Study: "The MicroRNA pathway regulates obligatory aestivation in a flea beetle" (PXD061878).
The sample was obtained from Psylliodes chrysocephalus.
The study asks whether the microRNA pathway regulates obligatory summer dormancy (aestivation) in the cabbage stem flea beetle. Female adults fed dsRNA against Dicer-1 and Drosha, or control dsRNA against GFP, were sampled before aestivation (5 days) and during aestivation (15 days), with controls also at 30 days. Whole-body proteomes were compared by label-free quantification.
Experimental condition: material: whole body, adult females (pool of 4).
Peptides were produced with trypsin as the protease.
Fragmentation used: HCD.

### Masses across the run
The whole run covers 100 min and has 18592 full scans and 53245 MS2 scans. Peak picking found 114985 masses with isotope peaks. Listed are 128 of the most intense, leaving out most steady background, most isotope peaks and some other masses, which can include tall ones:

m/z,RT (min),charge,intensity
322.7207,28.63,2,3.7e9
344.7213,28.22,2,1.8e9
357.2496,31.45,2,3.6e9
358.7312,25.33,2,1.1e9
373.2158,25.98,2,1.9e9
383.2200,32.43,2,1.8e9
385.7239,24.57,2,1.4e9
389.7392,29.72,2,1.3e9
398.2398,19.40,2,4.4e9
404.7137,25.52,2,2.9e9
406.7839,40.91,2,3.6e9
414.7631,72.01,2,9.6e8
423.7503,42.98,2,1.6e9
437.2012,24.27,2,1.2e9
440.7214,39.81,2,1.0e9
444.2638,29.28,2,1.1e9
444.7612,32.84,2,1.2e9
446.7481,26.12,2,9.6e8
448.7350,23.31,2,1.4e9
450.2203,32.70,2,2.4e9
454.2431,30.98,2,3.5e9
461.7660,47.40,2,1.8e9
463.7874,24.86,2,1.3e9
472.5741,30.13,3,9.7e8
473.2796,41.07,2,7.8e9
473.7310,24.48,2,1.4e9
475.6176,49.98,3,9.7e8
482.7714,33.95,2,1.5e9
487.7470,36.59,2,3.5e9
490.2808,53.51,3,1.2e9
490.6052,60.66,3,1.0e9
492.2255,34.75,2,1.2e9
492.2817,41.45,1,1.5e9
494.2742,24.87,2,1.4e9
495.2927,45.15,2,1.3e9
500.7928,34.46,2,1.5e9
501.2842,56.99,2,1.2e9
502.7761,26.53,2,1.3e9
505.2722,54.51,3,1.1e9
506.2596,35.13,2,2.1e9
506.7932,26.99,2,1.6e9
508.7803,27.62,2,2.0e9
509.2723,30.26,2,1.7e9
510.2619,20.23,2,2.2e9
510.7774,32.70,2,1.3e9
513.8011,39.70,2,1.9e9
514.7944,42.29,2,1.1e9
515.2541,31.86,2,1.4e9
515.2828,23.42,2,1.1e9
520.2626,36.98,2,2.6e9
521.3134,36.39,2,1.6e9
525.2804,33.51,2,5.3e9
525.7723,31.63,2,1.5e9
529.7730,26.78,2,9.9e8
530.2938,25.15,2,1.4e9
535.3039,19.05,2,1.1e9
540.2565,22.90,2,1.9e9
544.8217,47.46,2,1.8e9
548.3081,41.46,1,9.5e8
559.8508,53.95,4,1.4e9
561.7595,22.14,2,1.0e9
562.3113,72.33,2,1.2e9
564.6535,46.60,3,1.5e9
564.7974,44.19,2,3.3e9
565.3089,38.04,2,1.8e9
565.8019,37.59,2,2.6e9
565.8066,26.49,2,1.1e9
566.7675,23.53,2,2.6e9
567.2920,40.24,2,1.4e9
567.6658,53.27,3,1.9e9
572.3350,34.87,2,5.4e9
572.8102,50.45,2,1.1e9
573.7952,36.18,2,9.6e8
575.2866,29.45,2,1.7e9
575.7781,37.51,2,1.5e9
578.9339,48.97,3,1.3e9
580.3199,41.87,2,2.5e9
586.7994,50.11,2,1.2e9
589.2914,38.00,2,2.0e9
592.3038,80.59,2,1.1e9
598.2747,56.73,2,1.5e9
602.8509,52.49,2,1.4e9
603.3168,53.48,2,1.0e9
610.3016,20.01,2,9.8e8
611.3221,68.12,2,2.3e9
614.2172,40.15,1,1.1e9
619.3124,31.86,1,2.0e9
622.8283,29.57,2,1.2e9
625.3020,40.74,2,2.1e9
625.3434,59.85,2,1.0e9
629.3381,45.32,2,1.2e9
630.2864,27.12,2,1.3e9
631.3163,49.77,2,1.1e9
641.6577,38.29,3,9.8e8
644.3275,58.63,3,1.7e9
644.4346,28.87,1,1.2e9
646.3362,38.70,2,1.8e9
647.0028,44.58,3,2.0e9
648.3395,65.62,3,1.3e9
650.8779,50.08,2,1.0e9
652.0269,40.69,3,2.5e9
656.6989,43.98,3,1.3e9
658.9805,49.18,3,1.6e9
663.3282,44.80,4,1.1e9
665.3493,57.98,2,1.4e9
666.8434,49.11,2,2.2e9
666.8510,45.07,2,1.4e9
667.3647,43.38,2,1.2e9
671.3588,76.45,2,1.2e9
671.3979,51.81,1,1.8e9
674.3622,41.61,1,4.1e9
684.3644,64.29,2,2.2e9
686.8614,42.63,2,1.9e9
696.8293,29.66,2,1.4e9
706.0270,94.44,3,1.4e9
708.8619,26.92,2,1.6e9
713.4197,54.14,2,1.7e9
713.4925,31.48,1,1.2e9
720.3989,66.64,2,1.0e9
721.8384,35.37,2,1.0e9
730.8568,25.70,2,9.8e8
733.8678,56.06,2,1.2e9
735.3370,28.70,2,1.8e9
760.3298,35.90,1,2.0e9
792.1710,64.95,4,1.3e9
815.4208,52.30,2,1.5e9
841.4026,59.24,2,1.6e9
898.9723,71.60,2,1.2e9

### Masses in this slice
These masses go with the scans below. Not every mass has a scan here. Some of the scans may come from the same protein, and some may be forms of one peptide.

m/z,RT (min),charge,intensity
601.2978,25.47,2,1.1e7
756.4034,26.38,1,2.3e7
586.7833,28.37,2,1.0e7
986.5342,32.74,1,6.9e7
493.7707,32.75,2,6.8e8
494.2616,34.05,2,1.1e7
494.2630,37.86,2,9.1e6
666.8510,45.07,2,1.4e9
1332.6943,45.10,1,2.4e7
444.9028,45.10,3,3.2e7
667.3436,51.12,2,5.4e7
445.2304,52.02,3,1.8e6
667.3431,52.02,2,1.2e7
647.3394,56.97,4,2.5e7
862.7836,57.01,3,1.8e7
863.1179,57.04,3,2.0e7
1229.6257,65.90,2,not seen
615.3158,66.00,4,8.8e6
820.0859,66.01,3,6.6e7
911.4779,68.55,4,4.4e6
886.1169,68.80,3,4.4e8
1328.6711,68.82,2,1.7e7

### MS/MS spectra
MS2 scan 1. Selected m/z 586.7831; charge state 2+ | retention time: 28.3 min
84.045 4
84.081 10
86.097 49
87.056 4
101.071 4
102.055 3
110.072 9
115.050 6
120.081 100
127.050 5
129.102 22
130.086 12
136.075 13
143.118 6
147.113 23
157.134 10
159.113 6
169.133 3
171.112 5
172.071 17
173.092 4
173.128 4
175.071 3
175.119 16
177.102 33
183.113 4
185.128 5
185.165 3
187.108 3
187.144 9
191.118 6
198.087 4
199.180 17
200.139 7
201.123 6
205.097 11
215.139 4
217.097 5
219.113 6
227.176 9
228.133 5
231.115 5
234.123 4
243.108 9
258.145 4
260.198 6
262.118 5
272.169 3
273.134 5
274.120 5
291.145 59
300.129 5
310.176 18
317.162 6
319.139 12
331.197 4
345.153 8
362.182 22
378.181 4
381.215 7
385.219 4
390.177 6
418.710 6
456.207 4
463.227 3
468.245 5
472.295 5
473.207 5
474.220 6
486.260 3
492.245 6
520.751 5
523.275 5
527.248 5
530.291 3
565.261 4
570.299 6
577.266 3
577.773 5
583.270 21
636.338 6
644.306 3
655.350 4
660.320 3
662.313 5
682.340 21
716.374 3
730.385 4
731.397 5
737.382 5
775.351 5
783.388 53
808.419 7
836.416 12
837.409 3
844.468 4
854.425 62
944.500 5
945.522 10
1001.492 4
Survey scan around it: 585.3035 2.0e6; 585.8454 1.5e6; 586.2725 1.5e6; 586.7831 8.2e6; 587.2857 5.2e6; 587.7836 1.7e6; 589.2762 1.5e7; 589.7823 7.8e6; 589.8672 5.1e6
Marked peaks: 147.113 [y1+] | 310.176 [y2+] | 381.215 [y3+] | 468.245 [y4+] | 583.270 [y5+] | 682.340 [y6+] | 783.388 [y7+] | 854.425 [y8+] | 1001.492 [y9+] | 115.050 [b2+] | 172.071 [b3+] | 319.139 [b4+] | 390.177 [b5+] | 129.102 [y1-H2O+] | 130.086 [y1-NH3+] | 565.261 [y5-H2O+] | 836.416 [y8-H2O+] | 418.710 [y8-H2O++] | 492.245 [y9-H2O++] | 520.751 [y10-H2O++] | 87.056 [a2+] | 291.145 [a4+] | 362.182 [a5+] | 577.773 [precursor-H2O++] | 173.092 [internal AT] | 173.128 [internal TV-CO] | 177.102 [internal GF-CO] | 183.113 [internal TV-H2O] | 191.118 [internal FA-CO] | 201.123 [internal TV] | 205.097 [internal GF] | 219.113 [internal FA] | 262.118 [internal GGF] | 84.081 [imm(K-NH3)] | 120.081 [imm(F)] | 136.075 [imm(Y)]
Peptide call: GGGFATVS[Formyl]SAYK
Certainty: probable

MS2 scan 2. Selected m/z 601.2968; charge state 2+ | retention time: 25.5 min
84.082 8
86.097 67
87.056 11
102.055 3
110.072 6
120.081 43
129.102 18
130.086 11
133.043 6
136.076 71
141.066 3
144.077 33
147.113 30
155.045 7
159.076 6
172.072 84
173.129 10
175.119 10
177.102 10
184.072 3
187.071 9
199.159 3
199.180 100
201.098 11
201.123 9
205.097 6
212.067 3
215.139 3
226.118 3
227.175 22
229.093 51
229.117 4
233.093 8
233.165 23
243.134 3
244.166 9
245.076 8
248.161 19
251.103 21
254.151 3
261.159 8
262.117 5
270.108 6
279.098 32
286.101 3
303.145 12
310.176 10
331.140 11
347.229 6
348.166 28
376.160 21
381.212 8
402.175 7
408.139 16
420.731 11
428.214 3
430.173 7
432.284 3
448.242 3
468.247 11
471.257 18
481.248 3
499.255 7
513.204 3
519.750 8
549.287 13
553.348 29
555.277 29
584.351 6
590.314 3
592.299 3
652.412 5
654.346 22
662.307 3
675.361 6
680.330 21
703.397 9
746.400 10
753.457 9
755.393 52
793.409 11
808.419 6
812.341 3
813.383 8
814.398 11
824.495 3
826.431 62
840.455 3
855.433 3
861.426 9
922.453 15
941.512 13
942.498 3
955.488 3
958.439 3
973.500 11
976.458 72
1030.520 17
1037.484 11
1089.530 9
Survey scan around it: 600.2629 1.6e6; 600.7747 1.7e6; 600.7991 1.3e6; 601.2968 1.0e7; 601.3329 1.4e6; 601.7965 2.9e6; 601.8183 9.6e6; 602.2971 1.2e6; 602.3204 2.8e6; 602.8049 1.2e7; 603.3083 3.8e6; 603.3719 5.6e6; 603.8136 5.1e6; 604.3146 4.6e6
Compared with scan 1, the neutral mass is about 29.03 Da heavier. Recurring here: scan 1's y1+, y2+, y3+ and y4+. Shifted by that mass: that scan's y9+ to 1030.520 (y10+ here).
Marked peaks: 147.113 [y1+] | 310.176 [y2+] | 381.212 [y3+] | 468.247 [y4+] | 555.277 [y5+] | 654.346 [y6+] | 755.393 [y7+] | 826.431 [y8+] | 973.500 [y9+] | 1030.520 [y10+] | 172.072 [b2+] | 229.093 [b3+] | 376.160 [b4+] | 129.102 [y1-H2O+] | 130.086 [y1-NH3+] | 808.419 [y8-H2O+] | 955.488 [y9-H2O+] | 87.056 [a1+] | 144.077 [a2+] | 201.098 [a3+] | 348.166 [a4+] | 141.066 [internal SA-H2O] | 159.076 [internal SA] | 173.129 [internal TV-CO] | 177.102 [internal GF-CO] | 201.123 [internal TV] | 205.097 [internal GF] | 262.117 [internal GGF] | 84.082 [imm(K-NH3)] | 120.081 [imm(F)] | 136.076 [imm(Y)]
Peptide call: [Carbamidomethyl]-GGGFATVSSAYK
Certainty: likely

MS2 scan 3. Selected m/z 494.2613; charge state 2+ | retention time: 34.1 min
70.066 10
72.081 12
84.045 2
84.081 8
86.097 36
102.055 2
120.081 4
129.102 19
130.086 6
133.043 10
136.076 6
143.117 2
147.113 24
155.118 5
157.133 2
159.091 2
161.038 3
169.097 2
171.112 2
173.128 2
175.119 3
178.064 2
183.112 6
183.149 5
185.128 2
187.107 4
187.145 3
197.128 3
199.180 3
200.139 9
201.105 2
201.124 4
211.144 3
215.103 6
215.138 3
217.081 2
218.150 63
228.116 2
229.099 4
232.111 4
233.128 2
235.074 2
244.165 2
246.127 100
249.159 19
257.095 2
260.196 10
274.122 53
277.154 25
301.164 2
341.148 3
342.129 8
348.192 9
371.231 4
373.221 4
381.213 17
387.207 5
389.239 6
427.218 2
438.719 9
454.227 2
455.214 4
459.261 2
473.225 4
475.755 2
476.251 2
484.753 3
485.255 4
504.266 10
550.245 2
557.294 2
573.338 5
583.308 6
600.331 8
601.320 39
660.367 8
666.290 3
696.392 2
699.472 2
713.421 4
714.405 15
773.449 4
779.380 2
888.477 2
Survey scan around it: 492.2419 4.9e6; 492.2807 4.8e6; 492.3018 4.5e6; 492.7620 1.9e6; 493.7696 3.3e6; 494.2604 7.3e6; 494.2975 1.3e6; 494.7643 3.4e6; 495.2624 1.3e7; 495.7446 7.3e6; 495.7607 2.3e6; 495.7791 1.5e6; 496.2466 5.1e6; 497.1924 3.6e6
Marked peaks: 147.113 [y1+] | 260.196 [y2+] | 389.239 [y3+] | 504.266 [y4+] | 601.320 [y5+] | 301.164 [y5++] | 714.405 [y6+] | 274.122 [b2+] | 387.207 [b3+] | 129.102 [y1-H2O+] | 130.086 [y1-NH3+] | 371.231 [y3-H2O+] | 583.308 [y5-H2O+] | 696.392 [y6-H2O+] | 133.043 [a1+] | 246.127 [a2+] | 485.255 [precursor-H2O++] | 183.149 [internal IP-CO] | 211.144 [internal IP] | 342.129 [internal PN[Deamidated]E] | 455.214 [internal IPN[Deamidated]E] | 70.066 [imm(P)] | 84.045 [imm(E-H2O)] | 84.081 [imm(K-NH3)] | 86.097 [imm(L/I)] | 102.055 [imm(E)]
Peptide call: C[Carbamidomethyl]IIPN[Deamidated]ELK
Certainty: confident

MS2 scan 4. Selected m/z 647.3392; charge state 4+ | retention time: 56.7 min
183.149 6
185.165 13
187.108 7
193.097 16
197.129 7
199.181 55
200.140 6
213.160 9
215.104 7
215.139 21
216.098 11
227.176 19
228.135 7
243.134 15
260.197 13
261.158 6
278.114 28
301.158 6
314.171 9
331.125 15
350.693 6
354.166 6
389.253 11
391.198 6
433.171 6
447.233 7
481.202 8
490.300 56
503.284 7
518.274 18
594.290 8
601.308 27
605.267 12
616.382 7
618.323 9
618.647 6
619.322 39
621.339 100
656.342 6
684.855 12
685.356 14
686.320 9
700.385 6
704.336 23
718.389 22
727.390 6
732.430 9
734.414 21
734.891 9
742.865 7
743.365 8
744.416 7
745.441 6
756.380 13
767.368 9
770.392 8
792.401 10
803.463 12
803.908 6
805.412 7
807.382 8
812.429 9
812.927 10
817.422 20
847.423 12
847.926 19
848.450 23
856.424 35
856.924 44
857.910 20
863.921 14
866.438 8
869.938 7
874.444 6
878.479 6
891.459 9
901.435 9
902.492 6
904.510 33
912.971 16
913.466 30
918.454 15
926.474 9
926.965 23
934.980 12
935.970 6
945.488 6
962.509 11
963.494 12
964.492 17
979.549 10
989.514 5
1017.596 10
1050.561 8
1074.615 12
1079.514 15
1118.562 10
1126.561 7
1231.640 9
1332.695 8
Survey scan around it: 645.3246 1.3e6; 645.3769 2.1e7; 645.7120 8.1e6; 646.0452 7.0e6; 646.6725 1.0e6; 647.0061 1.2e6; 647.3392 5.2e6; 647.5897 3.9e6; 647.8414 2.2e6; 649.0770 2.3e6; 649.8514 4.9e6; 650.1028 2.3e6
Marked peaks: 389.253 [y3+] | 490.300 [y4+] | 621.339 [y5+] | 734.414 [y6+] | 848.450 [y7+] | 962.509 [y8+] | 1332.695 [y11+] | 812.429 [y13++] | 891.459 [y15++] | 934.980 [y16++] | 447.233 [b5+] | 518.274 [b6+] | 619.322 [b7+] | 718.389 [b8+] | 805.412 [b9+] | 963.494 [b11+] | 1126.561 [b12+] | 756.380 [b15++] | 812.927 [b16++] | 869.938 [b17++] | 926.965 [b18++] | 618.323 [b18+++] | 926.474 [y16-NH3++] | 601.308 [b7-H2O+] | 301.158 [b7-H2O++] | 700.385 [b8-H2O+] | 350.693 [b8-H2O++] | 874.444 [b10-H2O+] | 945.488 [b11-H2O+] | 803.908 [b16-H2O++] | 918.454 [b18-NH3++]
Peptide call: KGGGFATVSSAYKEQLNNLMTTLR
Certainty: confident

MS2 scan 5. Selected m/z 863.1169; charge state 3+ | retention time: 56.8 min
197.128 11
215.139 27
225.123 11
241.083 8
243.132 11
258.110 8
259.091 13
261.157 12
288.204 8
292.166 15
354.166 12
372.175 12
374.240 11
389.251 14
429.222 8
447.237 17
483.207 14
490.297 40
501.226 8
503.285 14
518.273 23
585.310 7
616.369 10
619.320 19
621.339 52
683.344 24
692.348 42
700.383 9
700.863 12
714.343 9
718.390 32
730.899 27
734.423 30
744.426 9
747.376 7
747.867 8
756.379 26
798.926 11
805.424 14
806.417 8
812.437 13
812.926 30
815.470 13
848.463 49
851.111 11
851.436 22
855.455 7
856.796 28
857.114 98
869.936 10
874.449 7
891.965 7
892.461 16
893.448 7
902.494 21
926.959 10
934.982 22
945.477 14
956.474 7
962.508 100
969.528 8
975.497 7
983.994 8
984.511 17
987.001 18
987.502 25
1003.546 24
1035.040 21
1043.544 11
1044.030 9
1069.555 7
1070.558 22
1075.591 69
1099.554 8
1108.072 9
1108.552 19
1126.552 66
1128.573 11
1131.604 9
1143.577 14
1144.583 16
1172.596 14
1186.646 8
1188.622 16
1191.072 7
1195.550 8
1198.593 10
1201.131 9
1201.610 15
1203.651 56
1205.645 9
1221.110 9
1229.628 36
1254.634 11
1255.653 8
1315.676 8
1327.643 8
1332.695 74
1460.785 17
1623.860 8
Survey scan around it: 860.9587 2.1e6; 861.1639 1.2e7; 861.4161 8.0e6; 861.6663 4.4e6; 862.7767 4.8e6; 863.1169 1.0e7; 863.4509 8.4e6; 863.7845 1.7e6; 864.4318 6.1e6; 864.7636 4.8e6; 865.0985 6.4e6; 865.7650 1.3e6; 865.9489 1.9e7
Marked peaks: 288.204 [y2+] | 389.251 [y3+] | 490.297 [y4+] | 621.339 [y5+] | 734.423 [y6+] | 848.463 [y7+] | 962.508 [y8+] | 1075.591 [y9+] | 1203.651 [y10+] | 1332.695 [y11+] | 1460.785 [y12+] | 730.899 [y12++] | 1623.860 [y13+] | 812.437 [y13++] | 934.982 [y16++] | 984.511 [y17++] | 1035.040 [y18++] | 1070.558 [y19++] | 1172.596 [y21++] | 1201.131 [y22++] | 1229.628 [y23++] | 447.237 [b5+] | 518.273 [b6+] | 619.320 [b7+] | 718.390 [b8+] | 805.424 [b9+] | 892.461 [b10+] | 1126.552 [b12+] | 1254.634 [b13+] | 692.348 [b14++] | 756.379 [b15++] | 812.926 [b16++] | 869.936 [b17++] | 926.959 [b18++] | 1099.554 [b21++] | 1315.676 [y11-NH3+] | 975.497 [y17-H2O++] | 1221.110 [y23-NH3++] | 429.222 [b5-H2O+] | 700.383 [b8-H2O+] | 874.449 [b10-H2O+] | 945.477 [b11-H2O+] | 1108.552 [b12-H2O+] | 683.344 [b14-H2O++] | 747.376 [b15-H2O++] | 747.867 [b15-NH3++] | 857.114 [precursor-NH3+++] | 197.128 [internal TL-H2O] | 215.139 [internal TL] | 258.110 [internal EQ] | 292.166 [internal YK]
Peptide call: KGGGFATVSSAYKEQLNNLMTTLR picked at isotope +1
Certainty: confident

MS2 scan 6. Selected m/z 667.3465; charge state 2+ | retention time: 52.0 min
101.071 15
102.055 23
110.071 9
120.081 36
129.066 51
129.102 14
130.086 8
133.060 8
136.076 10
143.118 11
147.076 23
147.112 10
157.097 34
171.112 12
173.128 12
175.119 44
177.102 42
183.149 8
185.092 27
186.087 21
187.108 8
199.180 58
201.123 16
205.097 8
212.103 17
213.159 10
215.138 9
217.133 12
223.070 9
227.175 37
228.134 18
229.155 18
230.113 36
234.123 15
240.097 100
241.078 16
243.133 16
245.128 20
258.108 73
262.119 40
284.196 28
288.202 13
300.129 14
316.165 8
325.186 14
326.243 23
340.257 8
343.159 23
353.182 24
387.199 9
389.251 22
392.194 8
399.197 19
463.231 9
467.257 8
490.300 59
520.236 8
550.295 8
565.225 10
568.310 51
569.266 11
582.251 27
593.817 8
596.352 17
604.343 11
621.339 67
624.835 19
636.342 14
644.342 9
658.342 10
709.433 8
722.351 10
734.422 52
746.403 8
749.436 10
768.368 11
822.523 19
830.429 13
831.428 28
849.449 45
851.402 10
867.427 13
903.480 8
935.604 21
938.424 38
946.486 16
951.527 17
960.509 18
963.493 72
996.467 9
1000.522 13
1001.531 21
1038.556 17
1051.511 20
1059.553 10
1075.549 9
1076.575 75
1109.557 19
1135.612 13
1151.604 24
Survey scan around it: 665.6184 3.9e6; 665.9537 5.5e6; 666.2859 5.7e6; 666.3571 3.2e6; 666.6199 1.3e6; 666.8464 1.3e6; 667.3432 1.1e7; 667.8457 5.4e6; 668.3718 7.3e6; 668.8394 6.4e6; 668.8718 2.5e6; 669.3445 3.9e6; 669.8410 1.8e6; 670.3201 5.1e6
Against scan 4, this peptide measures about 1252.65 Da lighter. Shared peaks include scan 4's y3+, y4+, y5+ and y6+.
Marked peaks: 175.119 [y1+] | 288.202 [y2+] | 389.251 [y3+] | 490.300 [y4+] | 621.339 [y5+] | 734.422 [y6+] | 849.449 [y7+] | 963.493 [y8+] | 1076.575 [y9+] | 258.108 [b2+] | 1059.553 [y9-NH3+] | 593.817 [y10-H2O++] | 240.097 [b2-H2O+] | 353.182 [b3-H2O+] | 582.251 [b5-H2O+] | 102.055 [a1+] | 230.113 [a2+] | 658.342 [precursor-H2O++] | 343.159 [internal LNN[Deamidated]] | 101.071 [imm(Q)]
Peptide call: EQLNN[Deamidated]LMTTLR
Certainty: probable

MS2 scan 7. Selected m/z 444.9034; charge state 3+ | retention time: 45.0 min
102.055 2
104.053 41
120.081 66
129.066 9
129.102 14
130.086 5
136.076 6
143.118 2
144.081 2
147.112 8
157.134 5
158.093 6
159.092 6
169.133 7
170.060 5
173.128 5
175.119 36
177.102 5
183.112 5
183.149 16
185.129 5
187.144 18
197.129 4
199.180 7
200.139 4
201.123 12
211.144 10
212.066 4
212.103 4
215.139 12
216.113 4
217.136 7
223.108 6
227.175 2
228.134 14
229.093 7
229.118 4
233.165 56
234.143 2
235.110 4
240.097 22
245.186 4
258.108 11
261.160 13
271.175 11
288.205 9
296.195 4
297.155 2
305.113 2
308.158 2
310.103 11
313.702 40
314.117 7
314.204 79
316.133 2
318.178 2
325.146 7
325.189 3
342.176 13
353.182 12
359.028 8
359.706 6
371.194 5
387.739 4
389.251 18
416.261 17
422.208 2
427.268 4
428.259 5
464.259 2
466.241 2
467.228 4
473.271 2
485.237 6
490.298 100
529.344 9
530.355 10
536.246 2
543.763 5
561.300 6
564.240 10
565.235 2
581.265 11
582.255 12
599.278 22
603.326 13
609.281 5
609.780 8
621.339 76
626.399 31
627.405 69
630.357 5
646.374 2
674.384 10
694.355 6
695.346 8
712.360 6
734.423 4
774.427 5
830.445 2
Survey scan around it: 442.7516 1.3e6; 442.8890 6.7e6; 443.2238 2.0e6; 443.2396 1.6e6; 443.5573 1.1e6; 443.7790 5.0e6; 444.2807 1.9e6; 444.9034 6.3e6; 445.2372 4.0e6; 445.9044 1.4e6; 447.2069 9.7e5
Compared with scan 6, this peptide measures about 0.99 Da lighter. The peaks in common include that scan's b2+, y1+, y2+, y3+, y4+, y5+ and y6+.
Marked peaks: 175.119 [y1+] | 288.205 [y2+] | 389.251 [y3+] | 490.298 [y4+] | 621.339 [y5+] | 734.423 [y6+] | 258.108 [b2+] | 371.194 [b3+] | 485.237 [b4+] | 599.278 [b5+] | 712.360 [b6+] | 158.093 [y1-NH3+] | 271.175 [y2-NH3+] | 473.271 [y4-NH3+] | 603.326 [y5-H2O+] | 240.097 [b2-H2O+] | 353.182 [b3-H2O+] | 467.228 [b4-H2O+] | 581.265 [b5-H2O+] | 582.255 [b5-NH3+] | 694.355 [b6-H2O+] | 102.055 [a1+] | 342.176 [internal LNN] | 104.053 [imm(M)]
Peptide call: EQLNNLMTTLR
Certainty: confident

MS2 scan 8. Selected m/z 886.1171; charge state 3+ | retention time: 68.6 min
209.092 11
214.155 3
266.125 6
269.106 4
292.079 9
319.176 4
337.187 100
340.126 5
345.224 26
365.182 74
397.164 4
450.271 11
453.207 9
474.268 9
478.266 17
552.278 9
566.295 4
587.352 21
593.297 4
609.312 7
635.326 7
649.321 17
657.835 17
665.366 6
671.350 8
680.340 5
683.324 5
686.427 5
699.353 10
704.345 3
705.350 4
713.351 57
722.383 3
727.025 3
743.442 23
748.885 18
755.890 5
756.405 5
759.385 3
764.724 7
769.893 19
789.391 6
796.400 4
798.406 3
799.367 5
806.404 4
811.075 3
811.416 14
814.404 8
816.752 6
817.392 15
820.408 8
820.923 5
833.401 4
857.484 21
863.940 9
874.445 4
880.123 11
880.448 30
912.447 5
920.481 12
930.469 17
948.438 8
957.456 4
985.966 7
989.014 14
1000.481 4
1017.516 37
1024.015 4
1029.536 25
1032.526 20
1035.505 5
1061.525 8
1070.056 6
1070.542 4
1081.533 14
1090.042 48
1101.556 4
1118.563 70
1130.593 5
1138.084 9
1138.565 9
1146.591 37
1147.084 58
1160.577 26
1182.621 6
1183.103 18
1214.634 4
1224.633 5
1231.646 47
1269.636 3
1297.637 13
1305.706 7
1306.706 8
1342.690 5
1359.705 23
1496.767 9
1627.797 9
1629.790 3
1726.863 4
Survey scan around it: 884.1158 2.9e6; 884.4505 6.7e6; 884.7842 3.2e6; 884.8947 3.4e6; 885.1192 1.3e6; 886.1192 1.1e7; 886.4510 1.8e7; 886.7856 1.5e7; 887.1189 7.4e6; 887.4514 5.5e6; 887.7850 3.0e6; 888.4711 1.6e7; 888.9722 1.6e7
Marked peaks: 345.224 [y3+] | 474.268 [y4+] | 587.352 [y5+] | 686.427 [y6+] | 743.442 [y7+] | 857.484 [y8+] | 1017.516 [y9+] | 1118.563 [y10+] | 1231.646 [y11+] | 1359.705 [y12+] | 1496.767 [y13+] | 748.885 [y13++] | 1627.797 [y14+] | 814.404 [y14++] | 1726.863 [y15+] | 863.940 [y15++] | 920.481 [y16++] | 989.014 [y17++] | 1032.526 [y18++] | 1090.042 [y19++] | 1146.591 [y20++] | 1224.633 [y22++] | 816.752 [y22+++] | 209.092 [b2+] | 365.182 [b4+] | 478.266 [b5+] | 593.297 [b6+] | 817.392 [b8+] | 930.469 [b9+] | 1029.536 [b10+] | 1160.577 [b11+] | 1297.637 [b12+] | 649.321 [b12++] | 713.351 [b13++] | 769.893 [b14++] | 957.456 [b17++] | 985.966 [b18++] | 1035.505 [b19++] | 1000.481 [y9-NH3+] | 1342.690 [y12-NH3+] | 671.350 [y12-H2O++] | 1024.015 [y18-NH3++] | 1081.533 [y19-NH3++] | 799.367 [b8-H2O+] | 704.345 [b13-H2O++] | 811.416 [b15-H2O++] | 337.187 [a4+] | 450.271 [a5+] | 789.391 [a8+] | 1269.636 [a12+] | 880.448 [precursor-NH3+++] | 266.125 [internal HQ] | 269.106 [internal MH] | 340.126 [internal DSH] | 397.164 [internal MHQ] | 453.207 [internal IDSH] | 1147.084 [y20++ isotope]
Peptide call: [Gln->pyro-Glu]-QPGVIDSHLVMHQLTC[Carbamidomethyl]NGVLEGIR
Certainty: confident

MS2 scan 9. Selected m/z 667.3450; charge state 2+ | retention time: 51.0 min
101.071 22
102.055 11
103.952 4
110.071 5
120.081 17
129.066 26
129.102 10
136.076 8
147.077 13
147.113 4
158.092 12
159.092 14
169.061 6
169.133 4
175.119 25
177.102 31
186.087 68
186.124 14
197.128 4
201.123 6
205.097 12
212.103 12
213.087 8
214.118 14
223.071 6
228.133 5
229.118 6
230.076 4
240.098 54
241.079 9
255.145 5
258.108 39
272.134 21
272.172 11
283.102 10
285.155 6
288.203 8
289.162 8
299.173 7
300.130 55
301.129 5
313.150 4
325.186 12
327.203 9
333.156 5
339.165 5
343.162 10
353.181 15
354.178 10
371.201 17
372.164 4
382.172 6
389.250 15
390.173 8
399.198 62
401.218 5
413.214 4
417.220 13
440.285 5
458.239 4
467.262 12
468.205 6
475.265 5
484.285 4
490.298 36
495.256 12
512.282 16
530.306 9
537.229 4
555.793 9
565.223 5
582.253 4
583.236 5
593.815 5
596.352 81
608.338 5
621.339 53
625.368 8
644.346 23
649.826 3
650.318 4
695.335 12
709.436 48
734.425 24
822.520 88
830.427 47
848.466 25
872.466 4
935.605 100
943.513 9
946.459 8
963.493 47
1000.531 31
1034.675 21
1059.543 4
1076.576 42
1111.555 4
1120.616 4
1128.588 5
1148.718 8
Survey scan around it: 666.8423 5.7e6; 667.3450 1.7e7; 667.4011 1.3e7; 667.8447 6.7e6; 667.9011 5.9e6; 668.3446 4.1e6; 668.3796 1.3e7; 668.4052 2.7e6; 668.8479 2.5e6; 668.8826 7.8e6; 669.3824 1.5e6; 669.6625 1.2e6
The same precursor as scan 6. A modification may sit on another residue here, which would move the fragments between the two sites. Recurring here: that scan's y1+, y2+, y3+, y4+, y5+, y6+, y8+ and y9+.
Marked peaks: 175.119 [y1+] | 288.203 [y2+] | 389.250 [y3+] | 490.298 [y4+] | 621.339 [y5+] | 734.425 [y6+] | 848.466 [y7+] | 963.493 [y8+] | 1076.576 [y9+] | 258.108 [b2+] | 158.092 [y1-NH3+] | 946.459 [y8-NH3+] | 1059.543 [y9-NH3+] | 593.815 [y10-H2O++] | 240.098 [b2-H2O+] | 241.079 [b2-NH3+] | 353.181 [b3-H2O+] | 468.205 [b4-H2O+] | 582.253 [b5-H2O+] | 583.236 [b5-NH3+] | 695.335 [b6-H2O+] | 102.055 [a1+] | 343.162 [internal LN[Deamidated]N] | 101.071 [imm(Q)]
Peptide call: EQLN[Deamidated]NLMTTLR
Certainty: confident

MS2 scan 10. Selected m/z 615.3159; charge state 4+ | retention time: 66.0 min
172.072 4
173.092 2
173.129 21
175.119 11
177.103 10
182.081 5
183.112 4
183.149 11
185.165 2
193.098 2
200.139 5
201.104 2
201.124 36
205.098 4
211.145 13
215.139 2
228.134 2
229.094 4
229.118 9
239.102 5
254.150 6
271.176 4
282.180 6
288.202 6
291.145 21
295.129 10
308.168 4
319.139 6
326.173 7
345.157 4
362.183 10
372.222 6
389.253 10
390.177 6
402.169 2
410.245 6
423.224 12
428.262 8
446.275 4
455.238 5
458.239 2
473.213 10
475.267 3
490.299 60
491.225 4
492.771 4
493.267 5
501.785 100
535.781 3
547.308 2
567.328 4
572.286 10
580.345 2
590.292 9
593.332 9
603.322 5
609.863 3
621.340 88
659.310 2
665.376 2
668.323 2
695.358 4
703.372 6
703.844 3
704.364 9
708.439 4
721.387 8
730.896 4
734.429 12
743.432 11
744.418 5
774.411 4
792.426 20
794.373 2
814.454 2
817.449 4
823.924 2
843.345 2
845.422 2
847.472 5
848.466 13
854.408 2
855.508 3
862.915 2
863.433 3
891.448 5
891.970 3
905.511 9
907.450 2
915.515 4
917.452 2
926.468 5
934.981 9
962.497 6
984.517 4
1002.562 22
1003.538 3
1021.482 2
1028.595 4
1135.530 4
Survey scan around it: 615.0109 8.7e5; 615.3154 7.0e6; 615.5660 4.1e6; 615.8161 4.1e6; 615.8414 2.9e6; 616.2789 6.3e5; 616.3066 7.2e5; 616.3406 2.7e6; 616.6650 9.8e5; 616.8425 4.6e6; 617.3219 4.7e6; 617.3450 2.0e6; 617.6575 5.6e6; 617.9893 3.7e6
Compared with scan 4, the neutral mass is about 128.09 Da lighter. Recurring here: that scan's y3+, y4+, y5+, y6+, y7+ and y16++. Moved by the same mass, divided by the ion's charge: scan 4's b5+ to 319.139 (b4+ here), b6+ to 390.177 (b5+ here), b7+ to 491.225 (b6+ here), b8+ to 590.292 (b7+ here), b18++ to 862.915 (b17++ here).
Marked peaks: 175.119 [y1+] | 288.202 [y2+] | 389.253 [y3+] | 490.299 [y4+] | 621.340 [y5+] | 734.429 [y6+] | 848.466 [y7+] | 730.896 [y12++] | 934.981 [y16++] | 984.517 [y17++] | 172.072 [b3+] | 319.139 [b4+] | 390.177 [b5+] | 491.225 [b6+] | 590.292 [b7+] | 862.915 [b17++] | 271.176 [y2-NH3+] | 372.222 [y3-NH3+] | 603.322 [y5-H2O+] | 926.468 [y16-NH3++] | 473.213 [b6-H2O+] | 572.286 [b7-H2O+] | 659.310 [b8-H2O+] | 854.408 [b17-NH3++] | 291.145 [a4+] | 362.183 [a5+]
Peptide call: GGGFATVSSAYKEQLNNLMTTLR
Certainty: confident

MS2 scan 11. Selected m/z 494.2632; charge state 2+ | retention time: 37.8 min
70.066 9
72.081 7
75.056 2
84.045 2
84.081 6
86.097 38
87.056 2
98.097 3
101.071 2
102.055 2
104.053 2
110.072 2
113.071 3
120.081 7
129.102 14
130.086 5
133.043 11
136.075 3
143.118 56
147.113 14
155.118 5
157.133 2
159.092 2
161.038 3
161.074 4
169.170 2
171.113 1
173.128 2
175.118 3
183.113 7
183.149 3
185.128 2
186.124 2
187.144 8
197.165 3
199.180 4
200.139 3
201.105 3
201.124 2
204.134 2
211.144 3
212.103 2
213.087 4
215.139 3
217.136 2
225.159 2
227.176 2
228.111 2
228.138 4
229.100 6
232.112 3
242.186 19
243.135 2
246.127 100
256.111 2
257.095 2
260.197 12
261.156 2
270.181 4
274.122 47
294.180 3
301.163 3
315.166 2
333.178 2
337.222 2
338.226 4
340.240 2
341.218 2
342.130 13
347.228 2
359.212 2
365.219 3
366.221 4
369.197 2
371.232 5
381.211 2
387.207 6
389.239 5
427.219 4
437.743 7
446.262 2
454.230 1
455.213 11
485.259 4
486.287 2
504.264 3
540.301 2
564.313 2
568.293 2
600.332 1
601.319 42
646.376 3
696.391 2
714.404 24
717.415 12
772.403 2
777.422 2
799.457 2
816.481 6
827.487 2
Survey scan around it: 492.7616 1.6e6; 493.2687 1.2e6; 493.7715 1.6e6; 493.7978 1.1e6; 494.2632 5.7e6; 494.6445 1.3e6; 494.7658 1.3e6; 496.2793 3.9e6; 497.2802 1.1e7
The same precursor as scan 3, but 4 min later. Shared peaks include scan 3's b3+, y1+, y2+, y3+, y4+, y5+, y5++ and y6+.
Marked peaks: 147.113 [y1+] | 260.197 [y2+] | 389.239 [y3+] | 504.264 [y4+] | 601.319 [y5+] | 301.163 [y5++] | 714.404 [y6+] | 827.487 [y7+] | 274.122 [b2+] | 387.207 [b3+] | 129.102 [y1-H2O+] | 130.086 [y1-NH3+] | 242.186 [y2-H2O+] | 371.232 [y3-H2O+] | 696.391 [y6-H2O+] | 256.111 [b2-H2O+] | 369.197 [b3-H2O+] | 133.043 [a1+] | 246.127 [a2+] | 359.212 [a3+] | 485.259 [precursor-H2O++] | 183.149 [internal IP-CO] | 199.180 [internal II-CO] | 211.144 [internal IP] | 213.087 [internal PN[Deamidated]] | 215.139 [internal EL-CO] | 227.176 [internal II] | 243.135 [internal EL] | 342.130 [internal PN[Deamidated]E] | 455.213 [internal IPN[Deamidated]E] | 70.066 [imm(P)] | 84.045 [imm(E-H2O)] | 84.081 [imm(K-NH3)] | 86.097 [imm(L/I)] | 102.055 [imm(E)]
Peptide call: C[Carbamidomethyl]IIPN[Deamidated]ELK
Certainty: confident

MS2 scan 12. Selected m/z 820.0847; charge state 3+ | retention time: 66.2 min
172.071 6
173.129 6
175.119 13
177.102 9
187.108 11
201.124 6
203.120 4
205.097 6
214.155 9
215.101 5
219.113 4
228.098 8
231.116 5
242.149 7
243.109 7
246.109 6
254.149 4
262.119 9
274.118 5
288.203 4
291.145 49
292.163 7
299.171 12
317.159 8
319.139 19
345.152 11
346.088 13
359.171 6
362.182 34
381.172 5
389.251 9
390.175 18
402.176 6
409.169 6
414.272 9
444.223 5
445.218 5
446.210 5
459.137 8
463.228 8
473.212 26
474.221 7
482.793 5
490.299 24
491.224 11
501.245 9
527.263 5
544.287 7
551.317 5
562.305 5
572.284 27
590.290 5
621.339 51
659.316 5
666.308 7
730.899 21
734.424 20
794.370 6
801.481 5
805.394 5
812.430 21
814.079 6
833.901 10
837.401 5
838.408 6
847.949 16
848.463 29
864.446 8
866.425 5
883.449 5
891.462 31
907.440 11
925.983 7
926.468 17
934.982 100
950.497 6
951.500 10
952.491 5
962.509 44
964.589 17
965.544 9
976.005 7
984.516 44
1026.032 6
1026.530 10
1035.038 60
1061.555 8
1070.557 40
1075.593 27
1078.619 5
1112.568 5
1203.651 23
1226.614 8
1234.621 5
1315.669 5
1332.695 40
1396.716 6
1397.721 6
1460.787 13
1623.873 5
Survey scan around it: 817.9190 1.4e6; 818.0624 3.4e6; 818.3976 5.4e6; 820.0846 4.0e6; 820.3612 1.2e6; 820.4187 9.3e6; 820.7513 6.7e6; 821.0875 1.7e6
Same neutral mass as scan 10, at another charge and at about the same time. The peaks in common include scan 10's y3+, y4+, y5+, y6+, y7+, y12++, y16++ and y17++.
Marked peaks: 175.119 [y1+] | 288.203 [y2+] | 389.251 [y3+] | 490.299 [y4+] | 621.339 [y5+] | 734.424 [y6+] | 848.463 [y7+] | 962.509 [y8+] | 1075.593 [y9+] | 1203.651 [y10+] | 1332.695 [y11+] | 1460.787 [y12+] | 730.899 [y12++] | 812.430 [y13++] | 847.949 [y14++] | 891.462 [y15++] | 934.982 [y16++] | 984.516 [y17++] | 1035.038 [y18++] | 1070.557 [y19++] | 172.071 [b3+] | 319.139 [b4+] | 390.175 [b5+] | 491.224 [b6+] | 590.290 [b7+] | 1315.669 [y11-NH3+] | 925.983 [y16-H2O++] | 926.468 [y16-NH3++] | 976.005 [y17-NH3++] | 1026.032 [y18-H2O++] | 1026.530 [y18-NH3++] | 1061.555 [y19-H2O++] | 473.212 [b6-H2O+] | 572.284 [b7-H2O+] | 659.316 [b8-H2O+] | 291.145 [a4+] | 362.182 [a5+] | 463.228 [a6+] | 814.079 [precursor-H2O+++] | 173.129 [internal TV-CO] | 177.102 [internal GF-CO] | 187.108 [internal VS] | 201.124 [internal TV] | 205.097 [internal GF] | 214.155 [internal QL-CO] | 219.113 [internal FA] | 228.098 [internal SSA-H2O] | 242.149 [internal QL] | 246.109 [internal SSA] | 262.119 [internal GGF] | 292.163 [internal YK] | 409.169 [internal SSAY]
Peptide call: GGGFATVSSAYKEQLNNLMTTLR
Certainty: confident

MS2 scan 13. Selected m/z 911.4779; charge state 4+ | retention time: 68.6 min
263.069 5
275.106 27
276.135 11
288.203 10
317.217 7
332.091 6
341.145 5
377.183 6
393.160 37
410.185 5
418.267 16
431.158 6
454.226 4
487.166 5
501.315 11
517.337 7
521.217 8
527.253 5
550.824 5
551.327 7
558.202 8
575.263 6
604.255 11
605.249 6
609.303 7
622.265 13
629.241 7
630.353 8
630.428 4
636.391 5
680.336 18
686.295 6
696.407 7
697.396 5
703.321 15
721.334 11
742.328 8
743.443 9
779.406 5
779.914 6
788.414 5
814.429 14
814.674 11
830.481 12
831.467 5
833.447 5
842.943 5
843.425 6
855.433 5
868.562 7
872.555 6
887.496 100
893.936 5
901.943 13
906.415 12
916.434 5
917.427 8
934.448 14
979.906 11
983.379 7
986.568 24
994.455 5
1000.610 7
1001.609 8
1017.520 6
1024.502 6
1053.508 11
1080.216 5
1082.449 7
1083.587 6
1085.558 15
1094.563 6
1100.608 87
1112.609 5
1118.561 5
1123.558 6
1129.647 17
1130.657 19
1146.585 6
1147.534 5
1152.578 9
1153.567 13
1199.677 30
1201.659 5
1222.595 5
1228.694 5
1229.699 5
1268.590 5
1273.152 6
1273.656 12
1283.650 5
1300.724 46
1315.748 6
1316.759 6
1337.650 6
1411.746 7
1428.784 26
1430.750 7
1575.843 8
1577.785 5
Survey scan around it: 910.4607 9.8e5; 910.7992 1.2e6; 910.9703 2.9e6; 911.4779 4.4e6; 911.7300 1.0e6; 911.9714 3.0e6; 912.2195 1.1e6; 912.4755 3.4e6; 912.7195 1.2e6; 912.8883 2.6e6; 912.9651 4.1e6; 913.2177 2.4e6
Marked peaks: 288.203 [y2+] | 743.443 [y7+] | 1017.520 [y9+] | 1118.561 [y10+] | 1146.585 [y20++] | 1273.152 [y23++] | 1085.558 [y29+++] | 814.429 [y29++++] | 855.433 [y15-NH3++] | 814.674 [y29++++ isotope] | 1273.656 [y23++ isotope]
Peptide call: C[Carbamidomethyl]IIPNELKQPGVIDSHLVMHQLTC[Carbamidomethyl]NGVLEGIR picked at isotope +2
Certainty: possible

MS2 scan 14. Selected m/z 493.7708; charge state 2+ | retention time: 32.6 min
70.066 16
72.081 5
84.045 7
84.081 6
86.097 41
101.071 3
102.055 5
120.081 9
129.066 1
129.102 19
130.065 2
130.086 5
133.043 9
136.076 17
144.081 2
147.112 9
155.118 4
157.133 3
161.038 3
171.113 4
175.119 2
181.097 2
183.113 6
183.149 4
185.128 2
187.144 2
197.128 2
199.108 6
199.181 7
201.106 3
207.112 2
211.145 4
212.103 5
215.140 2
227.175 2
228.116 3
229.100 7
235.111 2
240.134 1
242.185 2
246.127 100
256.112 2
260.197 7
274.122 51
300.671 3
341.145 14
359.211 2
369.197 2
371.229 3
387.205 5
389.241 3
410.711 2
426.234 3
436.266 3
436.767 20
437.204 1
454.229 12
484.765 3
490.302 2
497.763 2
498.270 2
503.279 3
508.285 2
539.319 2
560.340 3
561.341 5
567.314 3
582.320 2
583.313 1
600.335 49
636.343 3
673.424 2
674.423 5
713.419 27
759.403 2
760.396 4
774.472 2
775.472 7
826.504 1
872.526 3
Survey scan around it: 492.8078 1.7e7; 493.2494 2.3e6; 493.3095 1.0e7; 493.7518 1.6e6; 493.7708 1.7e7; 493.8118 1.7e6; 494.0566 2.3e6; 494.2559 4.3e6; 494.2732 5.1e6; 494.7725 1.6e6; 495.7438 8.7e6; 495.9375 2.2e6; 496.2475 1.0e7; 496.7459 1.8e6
Compared with scan 3, the neutral mass is about 0.98 Da lighter. The peaks in common include that scan's b2+, b3+, y1+, y2+ and y3+. Shifted by that mass, divided by the ion's charge: that scan's y4+ to 503.279, y5+ to 600.335, y5++ to 300.671, y6+ to 713.419.
Marked peaks: 147.112 [y1+] | 260.197 [y2+] | 389.241 [y3+] | 503.279 [y4+] | 600.335 [y5+] | 300.671 [y5++] | 713.419 [y6+] | 826.504 [y7+] | 274.122 [b2+] | 387.205 [b3+] | 129.102 [y1-H2O+] | 130.086 [y1-NH3+] | 242.185 [y2-H2O+] | 371.229 [y3-H2O+] | 582.320 [y5-H2O+] | 583.313 [y5-NH3+] | 256.112 [b2-H2O+] | 369.197 [b3-H2O+] | 133.043 [a1+] | 246.127 [a2+] | 359.211 [a3+] | 484.765 [precursor-H2O++] | 183.149 [internal IP-CO] | 199.181 [internal II-CO] | 211.145 [internal IP] | 212.103 [internal PN] | 227.175 [internal II] | 341.145 [internal PNE] | 454.229 [internal IPNE] | 70.066 [imm(P)] | 84.045 [imm(E-H2O)] | 84.081 [imm(K-NH3)] | 86.097 [imm(L/I)] | 102.055 [imm(E)]
Peptide call: C[Carbamidomethyl]IIPNELK
Certainty: confident

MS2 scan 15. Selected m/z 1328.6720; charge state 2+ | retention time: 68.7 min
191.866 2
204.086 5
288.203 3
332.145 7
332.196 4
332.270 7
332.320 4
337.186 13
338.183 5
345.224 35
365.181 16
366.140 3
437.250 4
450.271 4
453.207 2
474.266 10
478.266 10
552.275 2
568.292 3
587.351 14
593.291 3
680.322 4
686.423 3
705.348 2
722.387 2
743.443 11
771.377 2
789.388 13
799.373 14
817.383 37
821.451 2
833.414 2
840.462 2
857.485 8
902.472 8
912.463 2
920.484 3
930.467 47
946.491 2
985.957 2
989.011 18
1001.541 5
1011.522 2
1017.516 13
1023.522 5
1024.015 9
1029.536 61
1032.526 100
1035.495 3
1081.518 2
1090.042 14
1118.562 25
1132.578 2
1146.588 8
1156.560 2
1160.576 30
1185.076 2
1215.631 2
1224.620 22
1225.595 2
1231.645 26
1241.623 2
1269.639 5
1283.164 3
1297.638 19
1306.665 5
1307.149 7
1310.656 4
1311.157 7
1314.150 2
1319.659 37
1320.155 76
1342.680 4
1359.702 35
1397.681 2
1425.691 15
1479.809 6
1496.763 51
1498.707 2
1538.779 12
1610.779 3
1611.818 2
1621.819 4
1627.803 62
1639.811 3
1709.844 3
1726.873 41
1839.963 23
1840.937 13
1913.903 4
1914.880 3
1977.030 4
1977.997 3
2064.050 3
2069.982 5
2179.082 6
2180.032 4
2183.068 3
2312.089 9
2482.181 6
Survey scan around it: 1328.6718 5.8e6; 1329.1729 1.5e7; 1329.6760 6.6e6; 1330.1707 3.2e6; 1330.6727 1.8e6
The same neutral mass as scan 8, at another charge and at about the same time. Recurring here: scan 8's y14+, y15+, y16++, y17++, y18++, y19++, y20++ and y22++.
Marked peaks: 288.203 [y2+] | 345.224 [y3+] | 474.266 [y4+] | 587.351 [y5+] | 686.423 [y6+] | 743.443 [y7+] | 857.485 [y8+] | 1017.516 [y9+] | 1118.562 [y10+] | 1231.645 [y11+] | 1359.702 [y12+] | 1496.763 [y13+] | 1627.803 [y14+] | 1726.873 [y15+] | 1839.963 [y16+] | 920.484 [y16++] | 1977.030 [y17+] | 989.011 [y17++] | 2064.050 [y18+] | 1032.526 [y18++] | 2179.082 [y19+] | 1090.042 [y19++] | 1146.588 [y20++] | 1224.620 [y22++] | 365.181 [b4+] | 478.266 [b5+] | 593.291 [b6+] | 680.322 [b7+] | 817.383 [b8+] | 930.467 [b9+] | 1029.536 [b10+] | 1160.576 [b11+] | 1297.638 [b12+] | 1425.691 [b13+] | 1538.779 [b14+] | 1639.811 [b15+] | 1913.903 [b17+] | 985.957 [b18++] | 2069.982 [b19+] | 1035.495 [b19++] | 2183.068 [b20+] | 2312.089 [b21+] | 1156.560 [b21++] | 1185.076 [b22++] | 1241.623 [b23++] | 840.462 [y8-NH3+] | 1342.680 [y12-NH3+] | 1610.779 [y14-NH3+] | 1709.844 [y15-NH3+] | 1023.522 [y18-H2O++] | 1024.015 [y18-NH3++] | 1081.518 [y19-NH3++] | 1215.631 [y22-H2O++] | 799.373 [b8-H2O+] | 912.463 [b9-H2O+] | 1011.522 [b10-H2O+] | 1621.819 [b15-H2O+] | 337.186 [a4+] | 450.271 [a5+] | 789.388 [a8+] | 902.472 [a9+] | 1001.541 [a10+] | 1132.578 [a11+] | 1269.639 [a12+] | 1319.659 [precursor-H2O++] | 1320.155 [precursor-NH3++] | 338.183 [internal SHL] | 437.250 [internal SHLV] | 453.207 [internal IDSH]
Peptide call: [Gln->pyro-Glu]-QPGVIDSHLVMHQLTC[Carbamidomethyl]NGVLEGIR
Certainty: confident

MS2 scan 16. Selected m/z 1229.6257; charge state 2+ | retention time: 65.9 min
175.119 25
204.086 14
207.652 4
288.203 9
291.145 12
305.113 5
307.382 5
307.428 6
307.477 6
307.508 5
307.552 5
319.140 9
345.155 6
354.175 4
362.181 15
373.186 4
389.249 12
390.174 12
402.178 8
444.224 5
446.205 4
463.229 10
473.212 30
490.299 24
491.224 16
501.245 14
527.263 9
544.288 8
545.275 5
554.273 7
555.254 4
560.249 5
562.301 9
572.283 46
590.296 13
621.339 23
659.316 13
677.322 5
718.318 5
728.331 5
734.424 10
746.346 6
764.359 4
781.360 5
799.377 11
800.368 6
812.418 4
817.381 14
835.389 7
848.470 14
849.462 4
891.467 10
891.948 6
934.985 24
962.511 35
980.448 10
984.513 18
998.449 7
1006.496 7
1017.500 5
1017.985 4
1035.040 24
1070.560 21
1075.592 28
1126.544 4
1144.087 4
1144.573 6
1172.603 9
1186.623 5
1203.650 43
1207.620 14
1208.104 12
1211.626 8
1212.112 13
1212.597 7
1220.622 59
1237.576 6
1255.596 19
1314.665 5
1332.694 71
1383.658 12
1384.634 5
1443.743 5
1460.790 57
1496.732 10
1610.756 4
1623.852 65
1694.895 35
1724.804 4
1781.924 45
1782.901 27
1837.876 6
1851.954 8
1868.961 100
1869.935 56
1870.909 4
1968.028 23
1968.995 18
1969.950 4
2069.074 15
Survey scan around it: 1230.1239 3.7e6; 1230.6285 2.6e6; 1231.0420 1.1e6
Same neutral mass as scan 10, at another charge and at about the same time. Shared peaks include that scan's y2+, y3+, y4+, y5+, y6+, y7+, y16++ and y17++.
Marked peaks: 175.119 [y1+] | 288.203 [y2+] | 389.249 [y3+] | 490.299 [y4+] | 621.339 [y5+] | 734.424 [y6+] | 848.470 [y7+] | 962.511 [y8+] | 1075.592 [y9+] | 1203.650 [y10+] | 1332.694 [y11+] | 1460.790 [y12+] | 1623.852 [y13+] | 812.418 [y13++] | 1694.895 [y14+] | 1781.924 [y15+] | 891.467 [y15++] | 1868.961 [y16+] | 934.985 [y16++] | 1968.028 [y17+] | 984.513 [y17++] | 2069.074 [y18+] | 1035.040 [y18++] | 1070.560 [y19++] | 1144.087 [y20++] | 1172.603 [y21++] | 319.140 [b4+] | 390.174 [b5+] | 491.224 [b6+] | 590.296 [b7+] | 677.322 [b8+] | 764.359 [b9+] | 835.389 [b10+] | 998.449 [b11+] | 1126.544 [b12+] | 1255.596 [b13+] | 1383.658 [b14+] | 1496.732 [b15+] | 1724.804 [b17+] | 1186.623 [y10-NH3+] | 1314.665 [y11-H2O+] | 1443.743 [y12-NH3+] | 1851.954 [y16-NH3+] | 473.212 [b6-H2O+] | 572.283 [b7-H2O+] | 659.316 [b8-H2O+] | 746.346 [b9-H2O+] | 817.381 [b10-H2O+] | 980.448 [b11-H2O+] | 1237.576 [b13-H2O+] | 291.145 [a4+] | 362.181 [a5+] | 463.229 [a6+] | 562.301 [a7+] | 1220.622 [precursor-H2O++]
Peptide call: GGGFATVSSAYKEQLNNLMTTLR
Certainty: confident

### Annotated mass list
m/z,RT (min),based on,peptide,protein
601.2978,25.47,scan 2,[Carbamidomethyl]-GGGFATVSSAYK (uncertain),"Myosin heavy chain, muscle (A0A9P0CBR1), if the peptide is right"
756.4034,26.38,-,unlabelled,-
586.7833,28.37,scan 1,GGGFATVS[Formyl]SAYK,"Myosin heavy chain, muscle (A0A9P0CBR1)"
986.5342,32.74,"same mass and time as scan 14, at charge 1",C[Carbamidomethyl]IIPNELK,"Myosin heavy chain, muscle (A0A9P0CBR1)"
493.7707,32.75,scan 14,C[Carbamidomethyl]IIPNELK,"Myosin heavy chain, muscle (A0A9P0CBR1)"
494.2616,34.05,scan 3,C[Carbamidomethyl]IIPN[Deamidated]ELK,"Myosin heavy chain, muscle (A0A9P0CBR1)"
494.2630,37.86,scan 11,C[Carbamidomethyl]IIPN[Deamidated]ELK,"Myosin heavy chain, muscle (A0A9P0CBR1)"
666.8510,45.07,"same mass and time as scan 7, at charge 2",EQLNNLMTTLR,"Myosin heavy chain, muscle (A0A9P0CBR1)"
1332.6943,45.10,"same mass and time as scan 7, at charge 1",EQLNNLMTTLR,"Myosin heavy chain, muscle (A0A9P0CBR1)"
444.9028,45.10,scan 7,EQLNNLMTTLR,"Myosin heavy chain, muscle (A0A9P0CBR1)"
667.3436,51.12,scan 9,EQLN[Deamidated]NLMTTLR,"Myosin heavy chain, muscle (A0A9P0CBR1)"
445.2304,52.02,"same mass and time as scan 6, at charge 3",EQLNN[Deamidated]LMTTLR,"Myosin heavy chain, muscle (A0A9P0CBR1)"
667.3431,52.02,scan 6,EQLNN[Deamidated]LMTTLR,"Myosin heavy chain, muscle (A0A9P0CBR1)"
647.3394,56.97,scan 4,KGGGFATVSSAYKEQLNNLMTTLR,"Myosin heavy chain, muscle (A0A9P0CBR1)"
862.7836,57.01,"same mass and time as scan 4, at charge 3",KGGGFATVSSAYKEQLNNLMTTLR,"Myosin heavy chain, muscle (A0A9P0CBR1)"
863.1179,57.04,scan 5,KGGGFATVSSAYKEQLNNLMTTLR picked at isotope +1,"Myosin heavy chain, muscle (A0A9P0CBR1)"
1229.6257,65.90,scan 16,GGGFATVSSAYKEQLNNLMTTLR,"Myosin heavy chain, muscle (A0A9P0CBR1)"
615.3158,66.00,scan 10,GGGFATVSSAYKEQLNNLMTTLR,"Myosin heavy chain, muscle (A0A9P0CBR1)"
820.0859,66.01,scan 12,GGGFATVSSAYKEQLNNLMTTLR,"Myosin heavy chain, muscle (A0A9P0CBR1)"
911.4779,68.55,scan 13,C[Carbamidomethyl]IIPNELKQPGVIDSHLVMHQLTC[Carbamidomethyl]NGVLEGIR picked at isotope +2 (uncertain),"Myosin heavy chain, muscle (A0A9P0CBR1), if the peptide is right"
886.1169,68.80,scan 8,[Gln->pyro-Glu]-QPGVIDSHLVMHQLTC[Carbamidomethyl]NGVLEGIR,"Myosin heavy chain, muscle (A0A9P0CBR1)"
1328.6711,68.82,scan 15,[Gln->pyro-Glu]-QPGVIDSHLVMHQLTC[Carbamidomethyl]NGVLEGIR,"Myosin heavy chain, muscle (A0A9P0CBR1)"

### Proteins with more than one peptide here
- Scans 1, 3, 4, 5, 6, 7, 8, 9, 10, 11, 12, 14, 15 and 16: 6 peptides of Myosin heavy chain, muscle (PSYICH_LOCUS1747, A0A9P0CBR1). These scans cover residues 639-662 and 671-702 of its 1962 residues. Scans 2 and 13 may belong here too.